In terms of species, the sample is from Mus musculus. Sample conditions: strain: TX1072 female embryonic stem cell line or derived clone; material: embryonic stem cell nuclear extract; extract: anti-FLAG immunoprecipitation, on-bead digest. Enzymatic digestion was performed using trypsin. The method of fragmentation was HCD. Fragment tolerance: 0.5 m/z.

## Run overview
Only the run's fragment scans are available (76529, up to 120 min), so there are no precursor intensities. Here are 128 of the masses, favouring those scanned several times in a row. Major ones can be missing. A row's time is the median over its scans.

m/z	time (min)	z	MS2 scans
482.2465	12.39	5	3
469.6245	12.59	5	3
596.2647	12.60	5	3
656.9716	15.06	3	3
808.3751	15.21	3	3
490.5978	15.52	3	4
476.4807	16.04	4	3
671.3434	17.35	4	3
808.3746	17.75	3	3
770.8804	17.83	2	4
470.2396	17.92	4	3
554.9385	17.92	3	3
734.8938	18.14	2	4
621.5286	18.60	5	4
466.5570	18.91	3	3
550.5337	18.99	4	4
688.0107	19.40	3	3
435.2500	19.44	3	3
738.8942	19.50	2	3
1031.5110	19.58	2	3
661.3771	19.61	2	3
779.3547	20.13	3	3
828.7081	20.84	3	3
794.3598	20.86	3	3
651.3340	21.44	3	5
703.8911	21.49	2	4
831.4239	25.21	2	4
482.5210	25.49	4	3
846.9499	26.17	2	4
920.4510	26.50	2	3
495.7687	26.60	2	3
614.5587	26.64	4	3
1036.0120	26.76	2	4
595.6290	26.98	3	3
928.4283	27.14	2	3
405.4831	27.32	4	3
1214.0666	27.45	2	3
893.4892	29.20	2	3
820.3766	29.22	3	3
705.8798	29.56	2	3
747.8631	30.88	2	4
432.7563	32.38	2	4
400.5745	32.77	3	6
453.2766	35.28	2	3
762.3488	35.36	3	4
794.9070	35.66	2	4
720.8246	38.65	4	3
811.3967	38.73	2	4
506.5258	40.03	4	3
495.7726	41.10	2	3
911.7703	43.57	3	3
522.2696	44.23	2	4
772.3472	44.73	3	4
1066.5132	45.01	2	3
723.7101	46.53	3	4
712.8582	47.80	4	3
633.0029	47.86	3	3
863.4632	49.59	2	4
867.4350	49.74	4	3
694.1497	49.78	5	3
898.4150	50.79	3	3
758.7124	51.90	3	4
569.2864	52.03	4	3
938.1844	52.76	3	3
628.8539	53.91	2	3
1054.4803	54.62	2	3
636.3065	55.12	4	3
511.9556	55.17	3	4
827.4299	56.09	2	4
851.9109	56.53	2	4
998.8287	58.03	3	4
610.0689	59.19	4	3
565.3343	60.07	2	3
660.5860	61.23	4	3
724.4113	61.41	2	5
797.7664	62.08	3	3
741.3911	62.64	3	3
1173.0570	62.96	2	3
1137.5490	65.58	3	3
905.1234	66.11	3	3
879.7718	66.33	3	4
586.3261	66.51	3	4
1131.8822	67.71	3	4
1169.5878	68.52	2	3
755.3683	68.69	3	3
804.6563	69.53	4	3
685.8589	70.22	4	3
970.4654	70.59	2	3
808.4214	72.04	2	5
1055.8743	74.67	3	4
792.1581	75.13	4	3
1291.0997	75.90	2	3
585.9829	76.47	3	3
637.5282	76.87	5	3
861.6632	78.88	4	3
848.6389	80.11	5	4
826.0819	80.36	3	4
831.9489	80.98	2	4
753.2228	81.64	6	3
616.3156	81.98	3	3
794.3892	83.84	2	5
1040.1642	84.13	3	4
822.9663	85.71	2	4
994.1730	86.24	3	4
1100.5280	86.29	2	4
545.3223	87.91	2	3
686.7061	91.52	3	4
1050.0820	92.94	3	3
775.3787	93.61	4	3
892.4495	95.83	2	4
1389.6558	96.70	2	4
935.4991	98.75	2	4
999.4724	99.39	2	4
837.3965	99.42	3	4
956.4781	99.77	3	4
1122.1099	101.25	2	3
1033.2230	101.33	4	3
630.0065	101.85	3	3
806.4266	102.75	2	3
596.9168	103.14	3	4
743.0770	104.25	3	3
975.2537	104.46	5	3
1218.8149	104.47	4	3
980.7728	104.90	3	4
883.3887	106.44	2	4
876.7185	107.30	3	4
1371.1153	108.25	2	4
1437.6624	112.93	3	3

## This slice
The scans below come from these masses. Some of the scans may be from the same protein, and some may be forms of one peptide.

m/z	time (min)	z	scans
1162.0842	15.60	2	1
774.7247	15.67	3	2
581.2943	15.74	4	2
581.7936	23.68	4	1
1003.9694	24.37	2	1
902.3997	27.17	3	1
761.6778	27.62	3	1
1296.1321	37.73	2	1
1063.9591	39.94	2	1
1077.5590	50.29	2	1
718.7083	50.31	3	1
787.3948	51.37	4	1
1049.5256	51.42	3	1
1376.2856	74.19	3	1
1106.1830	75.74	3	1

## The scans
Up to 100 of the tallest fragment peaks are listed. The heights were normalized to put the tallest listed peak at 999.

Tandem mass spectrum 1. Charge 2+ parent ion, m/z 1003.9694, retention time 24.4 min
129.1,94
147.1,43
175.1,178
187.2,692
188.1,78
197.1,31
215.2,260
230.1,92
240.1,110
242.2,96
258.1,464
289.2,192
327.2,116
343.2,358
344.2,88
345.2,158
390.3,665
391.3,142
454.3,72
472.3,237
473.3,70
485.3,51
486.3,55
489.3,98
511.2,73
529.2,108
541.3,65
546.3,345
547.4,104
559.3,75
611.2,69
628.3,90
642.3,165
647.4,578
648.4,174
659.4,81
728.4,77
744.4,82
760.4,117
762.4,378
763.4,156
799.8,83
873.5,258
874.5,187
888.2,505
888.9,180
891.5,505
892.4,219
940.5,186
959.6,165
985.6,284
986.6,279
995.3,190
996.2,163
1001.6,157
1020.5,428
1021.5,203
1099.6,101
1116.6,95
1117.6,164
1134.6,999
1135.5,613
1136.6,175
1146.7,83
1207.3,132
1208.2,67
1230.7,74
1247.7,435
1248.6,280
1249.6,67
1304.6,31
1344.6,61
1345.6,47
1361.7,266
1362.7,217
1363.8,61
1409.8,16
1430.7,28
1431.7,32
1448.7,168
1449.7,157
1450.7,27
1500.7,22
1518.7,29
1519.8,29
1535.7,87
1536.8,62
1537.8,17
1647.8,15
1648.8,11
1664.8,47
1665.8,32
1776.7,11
Assignment: TIQESSNLNEEDTGVTNR - confident, 99%
Fragment annotation:
175.1: y(1)
187.2: a(2)
197.1: b(2)-H2O
215.2: b(2)
289.2: y(2)
343.2: b(3)
390.3: y(3)
391.3: y(3) 13C
454.3: b(4)-H2O
472.3: b(4)
473.3: b(4) 13C
489.3: y(4)
529.2: y(5)-NH3
541.3: b(5)-H2O
546.3: y(5)
547.4: y(5) 13C
559.3: b(5)
628.3: b(6)-H2O
647.4: y(6)
648.4: y(6) 13C
744.4: y(7)-H2O
760.4: b(7)
762.4: y(7)
763.4: y(7) 13C
873.5: b(8)
888.2: y(16)-H2O++
891.5: y(8)
892.4: y(8) 13C
995.3: precursor-H2O++
1020.5: y(9)
1021.5: y(9) 13C
1099.6: b(10)-NH3
1116.6: b(10)
1117.6: y(10)-NH3
1134.6: y(10)
1135.5: y(10) 13C
1230.7: y(11)-NH3
1247.7: y(11)
1248.6: y(11) 13C
1361.7: y(12)
1362.7: y(12) 13C
1430.7: y(13)-H2O
1431.7: y(13)-NH3
1448.7: y(13)
1449.7: y(13) 13C
1500.7: b(14)-H2O
1535.7: y(14)
1536.8: y(14) 13C
1647.8: y(15)-NH3
1648.8: y(15)-NH3 13C
1664.8: y(15)
1665.8: y(15) 13C

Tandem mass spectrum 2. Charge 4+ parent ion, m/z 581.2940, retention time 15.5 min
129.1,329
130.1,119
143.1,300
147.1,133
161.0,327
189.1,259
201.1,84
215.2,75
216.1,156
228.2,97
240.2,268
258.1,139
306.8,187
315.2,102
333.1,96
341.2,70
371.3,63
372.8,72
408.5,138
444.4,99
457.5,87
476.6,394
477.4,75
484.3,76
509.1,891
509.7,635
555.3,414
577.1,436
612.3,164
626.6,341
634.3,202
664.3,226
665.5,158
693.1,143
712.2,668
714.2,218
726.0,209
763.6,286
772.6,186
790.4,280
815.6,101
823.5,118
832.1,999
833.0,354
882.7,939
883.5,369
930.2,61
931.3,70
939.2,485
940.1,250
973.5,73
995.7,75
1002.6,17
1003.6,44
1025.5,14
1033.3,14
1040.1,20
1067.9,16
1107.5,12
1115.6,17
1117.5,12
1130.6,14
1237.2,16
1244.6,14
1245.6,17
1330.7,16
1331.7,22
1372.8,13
Assignment: STGSLLTPSRSESEKQEATWK - fairly confident, 90%
Fragment annotation:
129.1: y(1)-H2O
147.1: y(1)
161.0: a(2)
189.1: b(2)
228.2: b(3)-H2O
315.2: y(2)-H2O or b(4)-H2O
333.1: y(2) or b(4)
555.3: y(14)+++
577.1: precursor-H2O++++
626.6: y(16)+++
634.3: y(5)
664.3: y(17)+++ or b(19)+++
693.1: y(18)+++
712.2: y(19)+++
832.1: y(14)++
882.7: y(15)++
930.2: y(16)-H2O++
939.2: y(16)++

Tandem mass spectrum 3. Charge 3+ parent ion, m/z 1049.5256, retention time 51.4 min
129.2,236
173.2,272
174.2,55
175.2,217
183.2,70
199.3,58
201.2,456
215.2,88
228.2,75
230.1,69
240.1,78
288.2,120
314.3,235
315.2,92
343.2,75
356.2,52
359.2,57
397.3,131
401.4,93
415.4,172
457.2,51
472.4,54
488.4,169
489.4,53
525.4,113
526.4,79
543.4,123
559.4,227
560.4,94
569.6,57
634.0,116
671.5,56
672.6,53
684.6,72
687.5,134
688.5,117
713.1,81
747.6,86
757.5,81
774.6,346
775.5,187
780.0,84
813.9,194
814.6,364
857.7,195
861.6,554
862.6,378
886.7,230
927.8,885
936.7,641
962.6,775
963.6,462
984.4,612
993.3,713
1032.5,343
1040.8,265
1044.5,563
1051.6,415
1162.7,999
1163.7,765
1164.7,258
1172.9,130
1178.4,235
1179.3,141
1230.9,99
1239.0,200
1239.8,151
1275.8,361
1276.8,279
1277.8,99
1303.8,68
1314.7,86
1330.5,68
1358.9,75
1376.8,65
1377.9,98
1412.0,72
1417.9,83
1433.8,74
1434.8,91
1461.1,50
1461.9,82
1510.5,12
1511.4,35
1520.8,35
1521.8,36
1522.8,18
Assignment: SLLTQKPHCEETGSDSGTLLSTSSQASLLR - confident, 99%
Fragment annotation:
173.2: a(2)
175.2: y(1)
183.2: b(2)-H2O
201.2: b(2)
288.2: y(2)
314.3: b(3)
397.3: b(4)-H2O
401.4: y(3)
415.4: b(4)
488.4: y(4)
489.4: y(4) 13C
525.4: b(5)-H2O or y(10)++
543.4: b(5)
559.4: y(5)
560.4: y(5) 13C
569.6: b(10)++
634.0: b(11)++
671.5: b(6)
684.6: b(12)++
687.5: y(6)
713.1: b(13)++
757.5: y(7)-NH3
774.6: y(7)
775.5: y(7) 13C
813.9: b(15)++
857.7: b(16)++
861.6: y(8)
862.6: y(8) 13C
936.7: b(18)++
962.6: y(9)
963.6: y(9) 13C
993.3: b(19)++
1162.7: y(11)
1163.7: y(11) 13C
1230.9: b(24)++
1239.0: y(24)++
1275.8: y(12)
1276.8: y(12) 13C
1358.9: y(13)-H2O
1376.8: y(13)
1433.8: y(14)
1520.8: y(15)

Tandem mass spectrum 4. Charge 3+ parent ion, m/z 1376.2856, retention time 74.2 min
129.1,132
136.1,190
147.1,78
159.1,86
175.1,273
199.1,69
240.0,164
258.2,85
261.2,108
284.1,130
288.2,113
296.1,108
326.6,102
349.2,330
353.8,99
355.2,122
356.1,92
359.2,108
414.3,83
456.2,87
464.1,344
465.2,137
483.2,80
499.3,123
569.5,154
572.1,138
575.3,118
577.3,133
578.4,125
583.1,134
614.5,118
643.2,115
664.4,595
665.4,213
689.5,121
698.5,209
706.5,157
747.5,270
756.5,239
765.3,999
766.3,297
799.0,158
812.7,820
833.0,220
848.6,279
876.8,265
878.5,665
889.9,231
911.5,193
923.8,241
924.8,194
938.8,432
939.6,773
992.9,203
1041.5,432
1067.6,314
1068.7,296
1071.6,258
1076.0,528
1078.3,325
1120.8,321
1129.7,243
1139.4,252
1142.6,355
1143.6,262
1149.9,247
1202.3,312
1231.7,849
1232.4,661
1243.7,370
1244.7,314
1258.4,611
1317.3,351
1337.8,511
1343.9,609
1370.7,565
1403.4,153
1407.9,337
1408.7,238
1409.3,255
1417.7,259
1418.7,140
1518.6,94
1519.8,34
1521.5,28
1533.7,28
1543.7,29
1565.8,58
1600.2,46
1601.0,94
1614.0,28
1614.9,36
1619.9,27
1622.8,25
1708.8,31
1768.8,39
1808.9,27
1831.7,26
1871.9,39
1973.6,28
Assignment: STS[+79.9663]PETKHSEFLSIAGTTTSDYSTTSSTTYLTSLDSSR - tentative, 55%; STSPETKHSEFLS[+79.9663]IAGTTTSDYSTTSSTTYLTSLDSSR - doubtful, 20%; S[+79.9663]TSPETKHSEFLSIAGTTTSDYSTTSSTTYLTSLDSSR - doubtful, 15%; ST[+79.9663]SPETKHSEFLSIAGTTTSDYSTTSSTTYLTSLDSSR - doubtful, 5%
Fragment annotation for the leading candidate:
136.1: imm Y
175.1: y(1)
258.2: b(3)-H3PO4
349.2: y(3)
355.2: b(4)-H3PO4
464.1: y(4)
465.2: y(4) 13C
577.3: y(5)
583.1: b(10)++
664.4: y(6)
665.4: y(6) 13C
756.5: b(13)++
765.3: y(7)
766.3: y(7) 13C
812.7: b(14)++
848.6: b(15)++
878.5: y(8)
992.9: y(18)++
1041.5: y(9)
1129.7: b(21)++
1142.6: y(10)
1143.6: y(10) 13C
1243.7: y(11)
1244.7: y(11) 13C
1343.9: precursor-H3PO4+++
1370.7: precursor-H2O+++
1417.7: y(13)
1418.7: y(13) 13C
1518.6: y(14)
1519.8: y(14) 13C
1543.7: b(29)++
1619.9: y(15)

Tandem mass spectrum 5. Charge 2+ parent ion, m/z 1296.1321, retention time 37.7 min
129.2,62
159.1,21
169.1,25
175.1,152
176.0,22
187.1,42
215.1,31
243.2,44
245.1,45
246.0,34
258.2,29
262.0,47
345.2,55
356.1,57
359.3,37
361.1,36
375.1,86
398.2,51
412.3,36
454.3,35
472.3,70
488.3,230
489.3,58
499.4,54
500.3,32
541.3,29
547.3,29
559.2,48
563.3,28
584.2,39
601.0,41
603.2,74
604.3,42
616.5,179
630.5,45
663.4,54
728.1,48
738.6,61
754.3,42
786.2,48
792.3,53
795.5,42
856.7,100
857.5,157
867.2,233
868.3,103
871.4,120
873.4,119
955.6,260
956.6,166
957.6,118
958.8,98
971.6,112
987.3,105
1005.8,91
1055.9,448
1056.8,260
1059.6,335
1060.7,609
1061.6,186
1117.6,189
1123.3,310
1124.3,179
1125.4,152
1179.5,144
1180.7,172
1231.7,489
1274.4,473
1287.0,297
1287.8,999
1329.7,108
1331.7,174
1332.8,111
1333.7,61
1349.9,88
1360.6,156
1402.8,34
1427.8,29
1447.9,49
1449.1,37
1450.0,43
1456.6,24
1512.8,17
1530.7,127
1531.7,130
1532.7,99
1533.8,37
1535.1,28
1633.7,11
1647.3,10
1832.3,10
Against scan 1, the neutral mass is about 584.33 Da heavier. The peaks in common include that scan's b(2), b(4), b(5) and y(1). Shifted by that mass: scan 1's y(6) to 1231.7 (y(11) here).
Assignment: TIQESSNLNEEDTGVTNRDLISR - confident, 99%
Fragment annotation:
175.1: y(1)
187.1: a(2)
215.1: b(2)
245.1: y(2)-NH3
262.0: y(2)
375.1: y(3)
454.3: b(4)-H2O
472.3: b(4)
488.3: y(4)
489.3: y(4) 13C
541.3: b(5)-H2O
559.2: b(5)
603.2: y(5)
616.5: y(11)++
738.6: y(13)++
873.4: b(8) or y(7)
987.3: b(9)
1060.7: y(19)++
1231.7: y(11)
1287.0: precursor-H2O++
1329.7: y(12)-NH3
1360.6: b(12)

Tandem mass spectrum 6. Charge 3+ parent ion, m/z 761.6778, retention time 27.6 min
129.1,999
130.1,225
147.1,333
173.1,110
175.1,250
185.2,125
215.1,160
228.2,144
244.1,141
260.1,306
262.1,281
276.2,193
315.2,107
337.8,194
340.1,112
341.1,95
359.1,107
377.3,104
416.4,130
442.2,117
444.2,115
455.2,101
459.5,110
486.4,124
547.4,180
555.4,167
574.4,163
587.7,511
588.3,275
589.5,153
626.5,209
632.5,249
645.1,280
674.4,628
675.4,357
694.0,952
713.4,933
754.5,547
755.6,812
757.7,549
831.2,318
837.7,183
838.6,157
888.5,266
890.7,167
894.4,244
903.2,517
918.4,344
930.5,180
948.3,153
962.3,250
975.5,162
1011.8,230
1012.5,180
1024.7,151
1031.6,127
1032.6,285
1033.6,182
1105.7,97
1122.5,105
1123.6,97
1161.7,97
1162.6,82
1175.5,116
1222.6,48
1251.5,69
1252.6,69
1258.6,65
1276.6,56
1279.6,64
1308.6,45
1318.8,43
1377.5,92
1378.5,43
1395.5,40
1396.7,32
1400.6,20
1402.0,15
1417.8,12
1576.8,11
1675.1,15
Assignment: RNSEGSEASCTEGSLTPSLDSR - confident, 99%
Fragment annotation:
129.1: a(1)
175.1: y(1)
244.1: y(2)-H2O or b(4)++
262.1: y(2)
337.8: y(6)++
340.1: b(3)-H2O
359.1: y(3)-H2O
377.3: y(3)
416.4: b(8)++
626.5: b(12)++
674.4: y(6)
675.4: y(6) 13C
888.5: y(8)
918.4: b(9)
975.5: y(9)
1011.8: b(20)++
1032.6: y(10)
1033.6: y(10) 13C
1122.5: b(11)
1161.7: y(11)
1162.6: y(11) 13C
1251.5: b(12)
1308.6: b(13)
1377.5: b(14)-H2O
1378.5: b(14)-H2O 13C
1395.5: b(14)

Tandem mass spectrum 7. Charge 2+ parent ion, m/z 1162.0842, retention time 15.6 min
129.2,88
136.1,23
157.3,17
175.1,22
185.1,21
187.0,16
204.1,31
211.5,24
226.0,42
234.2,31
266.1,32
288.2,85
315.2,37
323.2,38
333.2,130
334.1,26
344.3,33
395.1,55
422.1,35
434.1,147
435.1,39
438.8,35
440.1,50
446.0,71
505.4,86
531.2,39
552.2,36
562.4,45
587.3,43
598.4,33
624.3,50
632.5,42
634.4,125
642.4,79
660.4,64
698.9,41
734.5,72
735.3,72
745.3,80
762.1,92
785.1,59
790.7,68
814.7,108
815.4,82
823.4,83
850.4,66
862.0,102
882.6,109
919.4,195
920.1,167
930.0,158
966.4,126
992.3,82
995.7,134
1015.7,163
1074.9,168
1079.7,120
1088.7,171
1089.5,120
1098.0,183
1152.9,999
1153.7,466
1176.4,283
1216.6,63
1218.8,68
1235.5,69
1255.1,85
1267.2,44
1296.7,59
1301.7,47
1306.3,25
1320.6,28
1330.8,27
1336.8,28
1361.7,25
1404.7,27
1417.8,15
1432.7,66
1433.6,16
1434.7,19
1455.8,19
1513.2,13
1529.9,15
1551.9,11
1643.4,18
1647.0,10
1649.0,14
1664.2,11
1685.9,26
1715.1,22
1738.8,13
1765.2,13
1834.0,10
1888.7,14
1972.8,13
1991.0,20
Assignment: STGSLLTPSRSESEKQEATWK with an M+1 precursor - confident, 99%
Fragment annotation:
129.2: y(1)-H2O
333.2: b(4) or y(2)
434.1: y(3)
435.1: y(3) 13C
505.4: y(4)
531.2: a(6)
632.5: a(7)
634.4: y(5)
642.4: b(7)-H2O
660.4: b(7)
745.3: y(6)-NH3
762.1: y(6)
882.6: y(15)++
930.0: y(16)-H2O++
995.7: y(17)++ or b(19)++
1079.7: b(20)-H2O++
1088.7: b(20)++ or y(9)-H2O
1152.9: precursor-H2O++
1216.6: b(12)
1235.5: y(10)
1404.7: a(14)
1432.7: b(14)
1433.6: b(14) 13C

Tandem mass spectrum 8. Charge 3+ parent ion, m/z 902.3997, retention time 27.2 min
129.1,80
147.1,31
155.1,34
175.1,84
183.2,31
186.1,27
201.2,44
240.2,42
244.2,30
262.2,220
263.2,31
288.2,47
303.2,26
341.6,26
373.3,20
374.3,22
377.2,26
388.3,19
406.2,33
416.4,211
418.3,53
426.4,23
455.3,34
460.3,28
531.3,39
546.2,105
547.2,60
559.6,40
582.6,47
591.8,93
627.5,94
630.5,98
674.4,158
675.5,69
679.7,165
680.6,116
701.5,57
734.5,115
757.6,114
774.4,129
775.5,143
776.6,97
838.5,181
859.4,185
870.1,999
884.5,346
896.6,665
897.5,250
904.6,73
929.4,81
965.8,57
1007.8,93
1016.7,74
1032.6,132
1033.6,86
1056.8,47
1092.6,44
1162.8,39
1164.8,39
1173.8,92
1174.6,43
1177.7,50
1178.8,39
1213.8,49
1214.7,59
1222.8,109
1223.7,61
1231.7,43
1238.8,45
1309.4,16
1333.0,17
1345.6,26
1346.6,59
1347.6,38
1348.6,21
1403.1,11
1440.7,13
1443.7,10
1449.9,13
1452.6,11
Assignment: VSRRNS[+79.9663]EGSEASCTEGSLTPSLDSR - tentative, 45%; VS[+79.9663]RRNSEGSEASCTEGSLTPSLDSR - tentative, 45%
Fragment annotation for the leading candidate:
175.1: y(1)
244.2: y(2)-H2O
262.2: y(2)
377.2: y(3)
406.2: b(7)-H3PO4++
455.3: b(7)++
591.8: b(10)++
627.5: b(11)++
674.4: y(6)
675.5: y(6) 13C
775.5: y(7)
870.1: precursor-H3PO4+++
896.6: precursor-H2O+++
1007.8: b(19)-H2O++
1032.6: y(10)
1033.6: y(10) 13C
1173.8: b(23)-H3PO4++
1222.8: b(23)++
1345.6: b(13)-H3PO4
1443.7: b(13)
1452.6: y(14)

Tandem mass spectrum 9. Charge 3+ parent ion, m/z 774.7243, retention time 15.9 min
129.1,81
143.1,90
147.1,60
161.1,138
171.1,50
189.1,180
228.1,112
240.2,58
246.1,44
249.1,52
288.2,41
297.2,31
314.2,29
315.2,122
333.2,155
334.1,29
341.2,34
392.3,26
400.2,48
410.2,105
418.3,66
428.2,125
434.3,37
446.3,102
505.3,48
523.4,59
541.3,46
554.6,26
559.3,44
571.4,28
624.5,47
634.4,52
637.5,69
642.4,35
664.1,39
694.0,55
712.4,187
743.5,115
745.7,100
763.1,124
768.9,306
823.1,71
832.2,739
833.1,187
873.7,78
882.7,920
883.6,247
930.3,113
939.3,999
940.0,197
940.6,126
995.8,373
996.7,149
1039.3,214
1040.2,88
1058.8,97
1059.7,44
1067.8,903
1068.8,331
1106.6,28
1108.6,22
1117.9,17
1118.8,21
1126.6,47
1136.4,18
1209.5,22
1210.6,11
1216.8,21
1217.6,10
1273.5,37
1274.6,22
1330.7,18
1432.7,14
Same neutral mass as scan 2, at another charge and at about the same time. Recurring here: scan 2's b(2), y(1), y(5), y(14)++, y(15)++, y(16)++ and y(19)+++.
Assignment: STGSLLTPSRSESEKQEATWK - confident, 99%
Fragment annotation:
129.1: y(1)-H2O
147.1: y(1)
161.1: a(2)
171.1: b(2)-H2O
189.1: b(2)
228.1: b(3)-H2O
246.1: b(3)
315.2: y(2)-H2O or b(4)-H2O
333.2: y(2) or b(4)
418.3: a(5)
428.2: b(5)-H2O
434.3: y(3)
446.3: b(5)
505.3: y(4)
541.3: b(6)-H2O
559.3: b(6)
634.4: y(5)
642.4: b(7)-H2O
712.4: y(19)+++
745.7: y(20)+++
768.9: precursor-H2O+++
823.1: y(14)-H2O++
832.2: y(14)++
882.7: y(15)++
930.3: y(16)-H2O++
939.3: y(16)++
995.8: y(17)++ or b(19)++
1039.3: y(18)++
1058.8: y(19)-H2O++
1067.8: y(19)++
1106.6: y(9)
1216.8: b(12)
1432.7: b(14)

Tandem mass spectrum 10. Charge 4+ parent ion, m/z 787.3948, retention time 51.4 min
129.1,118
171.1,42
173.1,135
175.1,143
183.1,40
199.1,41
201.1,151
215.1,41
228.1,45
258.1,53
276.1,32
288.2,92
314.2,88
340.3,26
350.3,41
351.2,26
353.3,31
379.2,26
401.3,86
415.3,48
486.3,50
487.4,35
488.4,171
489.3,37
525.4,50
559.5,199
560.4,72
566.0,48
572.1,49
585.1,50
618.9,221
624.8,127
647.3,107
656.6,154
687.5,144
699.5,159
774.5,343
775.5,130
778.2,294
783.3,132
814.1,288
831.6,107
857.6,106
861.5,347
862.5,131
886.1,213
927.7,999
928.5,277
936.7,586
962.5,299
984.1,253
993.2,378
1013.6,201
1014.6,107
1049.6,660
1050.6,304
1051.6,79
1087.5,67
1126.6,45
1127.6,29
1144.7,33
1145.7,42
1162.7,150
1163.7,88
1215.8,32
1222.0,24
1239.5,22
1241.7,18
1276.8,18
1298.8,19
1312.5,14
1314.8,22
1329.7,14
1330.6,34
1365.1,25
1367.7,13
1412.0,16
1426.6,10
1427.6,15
Same neutral mass as scan 3, at another charge and at about the same time. The peaks in common include that scan's y(3), y(4), y(5), y(6), y(7), y(8), y(9) and y(11).
Assignment: SLLTQKPHCEETGSDSGTLLSTSSQASLLR - confident, 99%
Fragment annotation:
173.1: a(2)
175.1: y(1)
183.1: b(2)-H2O
201.1: b(2)
288.2: y(2)
314.2: b(3)
401.3: y(3)
415.3: b(4)
488.4: y(4)
489.3: y(4) 13C
559.5: y(5)
560.4: y(5) 13C
624.8: b(18)+++ or b(11)-H2O++
687.5: y(6)
774.5: y(7)
775.5: y(7) 13C
814.1: b(15)++
857.6: b(16)++
861.5: y(8)
862.5: y(8) 13C
886.1: b(17)++
927.7: b(18)-H2O++
936.7: b(18)++
962.5: y(9)
984.1: b(19)-H2O++
993.2: b(19)++
1049.6: y(10)
1050.6: y(10) 13C
1144.7: y(11)-H2O
1145.7: y(11)-NH3
1162.7: y(11)
1163.7: y(11) 13C
1330.6: b(26)++
1367.7: b(12)

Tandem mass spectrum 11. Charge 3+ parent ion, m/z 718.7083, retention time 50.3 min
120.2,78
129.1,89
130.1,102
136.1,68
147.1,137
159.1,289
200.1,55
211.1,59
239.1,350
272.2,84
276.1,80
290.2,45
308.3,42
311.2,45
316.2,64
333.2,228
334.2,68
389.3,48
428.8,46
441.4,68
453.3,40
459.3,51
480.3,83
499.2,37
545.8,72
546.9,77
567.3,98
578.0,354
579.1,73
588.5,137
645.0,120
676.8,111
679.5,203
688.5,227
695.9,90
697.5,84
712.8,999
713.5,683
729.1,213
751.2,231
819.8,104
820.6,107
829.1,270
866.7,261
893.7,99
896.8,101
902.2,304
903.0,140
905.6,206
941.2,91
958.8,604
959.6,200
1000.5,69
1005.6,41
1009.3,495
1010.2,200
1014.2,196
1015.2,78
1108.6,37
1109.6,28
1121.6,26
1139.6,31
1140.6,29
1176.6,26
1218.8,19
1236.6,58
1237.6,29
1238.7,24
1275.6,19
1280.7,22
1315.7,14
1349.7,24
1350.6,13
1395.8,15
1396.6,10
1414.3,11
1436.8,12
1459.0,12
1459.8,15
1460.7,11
Assignment: HTLGGHRDATEISVLSFWK - confident, 99%
Fragment annotation:
129.1: y(1)-H2O
130.1: y(1)-NH3
147.1: y(1)
159.1: imm W
211.1: a(2)
239.1: b(2)
333.2: y(2)
480.3: y(3)
567.3: y(4)
588.5: b(11)++
645.0: b(12)++
679.5: b(13)-H2O++
688.5: b(13)++
712.8: precursor-H2O+++
729.1: b(14)-H2O++
829.1: b(16)-H2O++
866.7: y(7)
902.2: y(16)++
958.8: y(17)++
1009.3: y(18)++
1108.6: y(9)
1109.6: y(9) 13C
1280.7: y(11)
1395.8: y(12)
1396.6: y(12) 13C

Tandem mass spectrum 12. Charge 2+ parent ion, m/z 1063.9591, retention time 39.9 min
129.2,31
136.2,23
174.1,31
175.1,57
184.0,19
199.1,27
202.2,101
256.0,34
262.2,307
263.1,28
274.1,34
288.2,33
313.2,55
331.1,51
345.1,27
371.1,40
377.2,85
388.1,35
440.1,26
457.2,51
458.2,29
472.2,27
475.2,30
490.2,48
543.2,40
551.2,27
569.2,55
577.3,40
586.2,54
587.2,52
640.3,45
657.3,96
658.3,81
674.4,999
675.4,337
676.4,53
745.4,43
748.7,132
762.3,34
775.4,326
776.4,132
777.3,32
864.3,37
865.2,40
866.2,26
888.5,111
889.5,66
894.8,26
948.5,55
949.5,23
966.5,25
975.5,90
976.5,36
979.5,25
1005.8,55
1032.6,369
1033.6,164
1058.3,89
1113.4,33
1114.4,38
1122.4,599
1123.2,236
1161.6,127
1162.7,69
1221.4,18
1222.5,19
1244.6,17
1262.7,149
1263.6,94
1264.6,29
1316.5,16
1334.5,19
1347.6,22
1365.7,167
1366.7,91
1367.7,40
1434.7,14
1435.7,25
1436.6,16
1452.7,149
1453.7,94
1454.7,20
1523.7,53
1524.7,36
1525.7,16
Relative to scan 6, the neutral mass is about 156.11 Da lighter. Recurring here: that scan's y(1), y(2), y(3), y(6), y(8), y(9), y(10) and y(11). Moved by the same mass: scan 6's b(9) to 762.3 (b(8) here), b(11) to 966.5 (b(10) here).
Assignment: NSEGSEASCTEGSLTPSLDSR - confident, 99%
Fragment annotation:
174.1: a(2)
175.1: y(1)
184.0: b(2)-H2O
202.2: b(2)
262.2: y(2)
313.2: b(3)-H2O
331.1: b(3)
377.2: y(3)
388.1: b(4)
457.2: b(5)-H2O
472.2: y(4)-H2O
475.2: b(5)
490.2: y(4)
577.3: y(5)
586.2: b(6)-H2O
657.3: b(7)-H2O or y(6)-NH3
674.4: y(6)
745.4: b(8)-NH3
762.3: b(8)
775.4: y(7)
776.4: y(7) 13C
865.2: b(9)
866.2: b(9) 13C
888.5: y(8)
889.5: y(8) 13C
948.5: b(10)-H2O
949.5: b(10)-H2O 13C
966.5: b(10)
975.5: y(9)
976.5: y(9) 13C
1032.6: y(10)
1033.6: y(10) 13C
1161.6: y(11)
1162.7: y(11) 13C
1221.4: b(13)-H2O
1222.5: b(13)-NH3
1244.6: y(12)-H2O
1262.7: y(12)
1263.6: y(12) 13C
1334.5: b(14)-H2O
1347.6: y(13)-H2O
1365.7: y(13)
1366.7: y(13) 13C
1434.7: y(14)-H2O
1452.7: y(14)
1453.7: y(14) 13C
1523.7: y(15)
1524.7: y(15) 13C

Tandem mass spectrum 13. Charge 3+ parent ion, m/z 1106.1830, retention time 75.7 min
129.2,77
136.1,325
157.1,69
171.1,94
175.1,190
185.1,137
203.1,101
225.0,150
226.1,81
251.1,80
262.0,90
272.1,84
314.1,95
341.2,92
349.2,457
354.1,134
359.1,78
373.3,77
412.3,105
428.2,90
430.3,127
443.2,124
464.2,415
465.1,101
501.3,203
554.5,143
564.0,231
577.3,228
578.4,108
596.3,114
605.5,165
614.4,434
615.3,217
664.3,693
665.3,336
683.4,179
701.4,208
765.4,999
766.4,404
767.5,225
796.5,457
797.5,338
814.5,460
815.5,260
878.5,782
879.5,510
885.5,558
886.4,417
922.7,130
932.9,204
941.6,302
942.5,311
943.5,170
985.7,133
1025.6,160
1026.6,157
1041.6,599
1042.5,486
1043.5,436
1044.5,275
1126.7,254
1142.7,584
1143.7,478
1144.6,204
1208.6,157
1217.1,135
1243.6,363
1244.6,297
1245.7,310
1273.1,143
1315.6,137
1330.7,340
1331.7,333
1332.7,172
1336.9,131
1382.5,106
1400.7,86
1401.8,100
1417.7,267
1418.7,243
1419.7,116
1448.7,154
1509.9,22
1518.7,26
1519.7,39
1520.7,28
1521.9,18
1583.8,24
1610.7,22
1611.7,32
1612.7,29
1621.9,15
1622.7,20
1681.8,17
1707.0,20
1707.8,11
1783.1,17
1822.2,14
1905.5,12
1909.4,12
Assignment: HSEFLSIAGTTTSDYSTTSSTTYLTSLDSSR - confident, 99%
Fragment annotation:
136.1: imm Y
157.1: y(1)-H2O
175.1: y(1)
225.0: b(2)
251.1: b(4)++
262.0: y(2)
349.2: y(3)
354.1: b(3)
443.2: b(8)++
464.2: y(4)
465.1: y(4) 13C
501.3: b(4)
577.3: y(5)
578.4: y(5) 13C
596.3: b(5)-H2O
614.4: b(5)
615.3: b(5) 13C
664.3: y(6)
665.3: y(6) 13C
683.4: b(6)-H2O
701.4: b(6)
765.4: y(7)
766.4: y(7) 13C
796.5: b(7)-H2O
814.5: b(7)
815.5: b(7) 13C
878.5: y(8)
879.5: y(8) 13C
885.5: b(8)
941.6: b(18)-H2O++
942.5: b(9)
943.5: b(9) 13C
1025.6: b(10)-H2O
1041.6: y(9)
1042.5: y(9) 13C
1142.7: y(10)
1143.7: y(10) 13C
1243.6: y(11)
1244.6: y(11) 13C
1245.7: b(12)
1330.7: y(12)
1331.7: y(12) 13C
1400.7: y(13)-NH3
1417.7: y(13)
1418.7: y(13) 13C
1518.7: y(14)
1610.7: b(15)

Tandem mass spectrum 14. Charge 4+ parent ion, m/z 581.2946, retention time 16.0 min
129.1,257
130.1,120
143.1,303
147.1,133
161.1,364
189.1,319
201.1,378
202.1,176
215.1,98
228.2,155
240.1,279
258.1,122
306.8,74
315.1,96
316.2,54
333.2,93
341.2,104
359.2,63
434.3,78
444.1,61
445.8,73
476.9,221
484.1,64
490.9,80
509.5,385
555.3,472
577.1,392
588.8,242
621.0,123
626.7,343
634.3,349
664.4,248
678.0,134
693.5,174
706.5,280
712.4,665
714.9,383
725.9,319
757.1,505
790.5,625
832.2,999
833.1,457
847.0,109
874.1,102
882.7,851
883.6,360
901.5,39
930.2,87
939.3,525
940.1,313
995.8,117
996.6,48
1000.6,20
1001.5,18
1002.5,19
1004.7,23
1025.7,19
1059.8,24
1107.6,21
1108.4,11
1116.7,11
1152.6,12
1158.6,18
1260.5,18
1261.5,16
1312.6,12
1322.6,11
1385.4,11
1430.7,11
Same neutral mass as scan 9, in a different charge state and at about the same time. Recurring here: that scan's b(2), y(1), y(3), y(5), y(14)++, y(15)++, y(16)++ and y(19)+++.
Assignment: STGSLLTPSRSESEKQEATWK - confident, 99%
Fragment annotation:
129.1: y(1)-H2O
147.1: y(1)
161.1: a(2)
189.1: b(2)
228.2: b(3)-H2O
315.1: b(4)-H2O or y(2)-H2O
333.2: y(2) or b(4)
434.3: y(3)
445.8: y(7)++
555.3: y(14)+++
577.1: precursor-H2O++++
588.8: y(15)+++
626.7: y(16)+++
634.3: y(5)
664.4: y(17)+++ or b(19)+++
712.4: y(19)+++
832.2: y(14)++
882.7: y(15)++
930.2: y(16)-H2O++
939.3: y(16)++
995.8: y(17)++ or b(19)++
1000.6: b(10)
1322.6: y(11)

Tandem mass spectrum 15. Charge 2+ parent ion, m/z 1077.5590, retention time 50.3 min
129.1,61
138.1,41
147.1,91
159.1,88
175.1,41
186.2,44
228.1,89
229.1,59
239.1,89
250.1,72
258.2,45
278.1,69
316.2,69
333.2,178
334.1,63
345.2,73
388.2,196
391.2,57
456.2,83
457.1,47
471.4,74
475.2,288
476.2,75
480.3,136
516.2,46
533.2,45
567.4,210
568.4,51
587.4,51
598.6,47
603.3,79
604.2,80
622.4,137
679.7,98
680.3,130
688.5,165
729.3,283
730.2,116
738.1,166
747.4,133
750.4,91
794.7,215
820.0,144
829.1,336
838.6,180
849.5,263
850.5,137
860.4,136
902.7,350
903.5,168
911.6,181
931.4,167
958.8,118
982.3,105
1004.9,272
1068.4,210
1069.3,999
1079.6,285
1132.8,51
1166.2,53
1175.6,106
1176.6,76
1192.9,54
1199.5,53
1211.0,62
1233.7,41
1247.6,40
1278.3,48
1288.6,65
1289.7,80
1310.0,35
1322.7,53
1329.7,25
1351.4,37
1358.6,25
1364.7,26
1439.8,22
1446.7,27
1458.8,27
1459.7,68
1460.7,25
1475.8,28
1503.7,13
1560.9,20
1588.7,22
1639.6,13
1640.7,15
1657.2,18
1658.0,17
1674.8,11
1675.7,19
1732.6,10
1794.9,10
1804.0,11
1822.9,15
Same neutral mass as scan 11, in a different charge state and at about the same time. Shared peaks include scan 11's b(2), b(13)++, y(1), y(2), y(3), y(4) and y(17)++.
Assignment: HTLGGHRDATEISVLSFWK - confident, 99%
Fragment annotation:
129.1: y(1)-H2O
147.1: y(1)
159.1: imm W
239.1: b(2)
316.2: y(2)-NH3
333.2: y(2)
391.2: b(4)-H2O
480.3: y(3)
567.4: y(4)
568.4: y(4) 13C
603.3: b(6)
680.3: y(5)
688.5: b(13)++
738.1: b(14)++
794.7: b(15)++
829.1: b(16)-H2O++
849.5: y(7)-NH3
850.5: y(7)-NH3 13C
911.6: b(17)++
958.8: y(17)++
1068.4: precursor-H2O++
1175.6: b(11)
1176.6: b(11) 13C
1288.6: b(12)
1358.6: b(13)-NH3
1446.7: a(14)
1674.8: b(16)
1804.0: b(17)-H2O

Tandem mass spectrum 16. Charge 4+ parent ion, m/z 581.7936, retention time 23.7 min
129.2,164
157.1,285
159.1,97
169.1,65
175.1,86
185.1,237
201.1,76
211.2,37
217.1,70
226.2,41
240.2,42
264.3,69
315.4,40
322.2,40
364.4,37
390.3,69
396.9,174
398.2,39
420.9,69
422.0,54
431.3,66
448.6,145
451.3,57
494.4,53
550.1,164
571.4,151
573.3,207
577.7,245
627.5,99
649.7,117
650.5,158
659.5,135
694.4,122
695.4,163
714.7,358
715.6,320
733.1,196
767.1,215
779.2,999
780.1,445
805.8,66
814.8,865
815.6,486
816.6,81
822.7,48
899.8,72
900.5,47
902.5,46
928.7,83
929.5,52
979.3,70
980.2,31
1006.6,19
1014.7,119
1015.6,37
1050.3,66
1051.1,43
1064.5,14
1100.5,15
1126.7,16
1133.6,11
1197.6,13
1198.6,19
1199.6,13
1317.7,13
Assignment: KPAATGTFGVRLDDCPPAHTNR - confident, 99%
Fragment annotation:
157.1: y(1)-H2O
175.1: y(1)
226.2: b(2)
390.3: y(3)
396.9: y(7)++
448.6: y(8)++
451.3: b(5)-H2O
627.5: b(7)
694.4: y(20)-H2O+++
695.4: y(6)
733.1: y(21)+++
767.1: b(15)++ or y(14)-H2O++
902.5: a(10)
928.7: y(17)++
979.3: y(18)++
1014.7: y(19)++
1050.3: y(20)++

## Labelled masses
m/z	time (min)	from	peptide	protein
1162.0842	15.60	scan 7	STGSLLTPSRSESEKQEATWK with an M+1 precursor	Arhgap21
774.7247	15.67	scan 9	STGSLLTPSRSESEKQEATWK	Arhgap21
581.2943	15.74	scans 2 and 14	STGSLLTPSRSESEKQEATWK	Arhgap21
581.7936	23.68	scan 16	KPAATGTFGVRLDDCPPAHTNR	Arhgap21
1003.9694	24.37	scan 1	TIQESSNLNEEDTGVTNR	Arhgap21
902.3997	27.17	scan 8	VSRRNS[+79.9663]EGSEASCTEGSLTPSLDSR (site uncertain)	Arhgap21
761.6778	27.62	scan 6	RNSEGSEASCTEGSLTPSLDSR	Arhgap21
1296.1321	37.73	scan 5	TIQESSNLNEEDTGVTNRDLISR	Arhgap21
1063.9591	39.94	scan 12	NSEGSEASCTEGSLTPSLDSR	Arhgap21
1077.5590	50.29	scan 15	HTLGGHRDATEISVLSFWK	Arhgap21
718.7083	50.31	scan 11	HTLGGHRDATEISVLSFWK	Arhgap21
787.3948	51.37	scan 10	SLLTQKPHCEETGSDSGTLLSTSSQASLLR	Arhgap21
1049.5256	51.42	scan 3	SLLTQKPHCEETGSDSGTLLSTSSQASLLR	Arhgap21
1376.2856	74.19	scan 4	STS[+79.9663]PETKHSEFLSIAGTTTSDYSTTSSTTYLTSLDSSR (site uncertain)	Arhgap21
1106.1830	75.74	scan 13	HSEFLSIAGTTTSDYSTTSSTTYLTSLDSSR	Arhgap21

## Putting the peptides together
- Scans 1, 2, 3, 4, 5, 6, 7, 8, 9, 10, 11, 12, 13, 14, 15 and 16: 11 peptides of Rho GTPase-activating protein 21 (Arhgap21, Q6DFV3). These scans cover residues 1028-1050, 1132-1153, 1518-1547, 1553-1590, 1651-1675, 1729-1749 and 1789-1807 of its 1945 residues.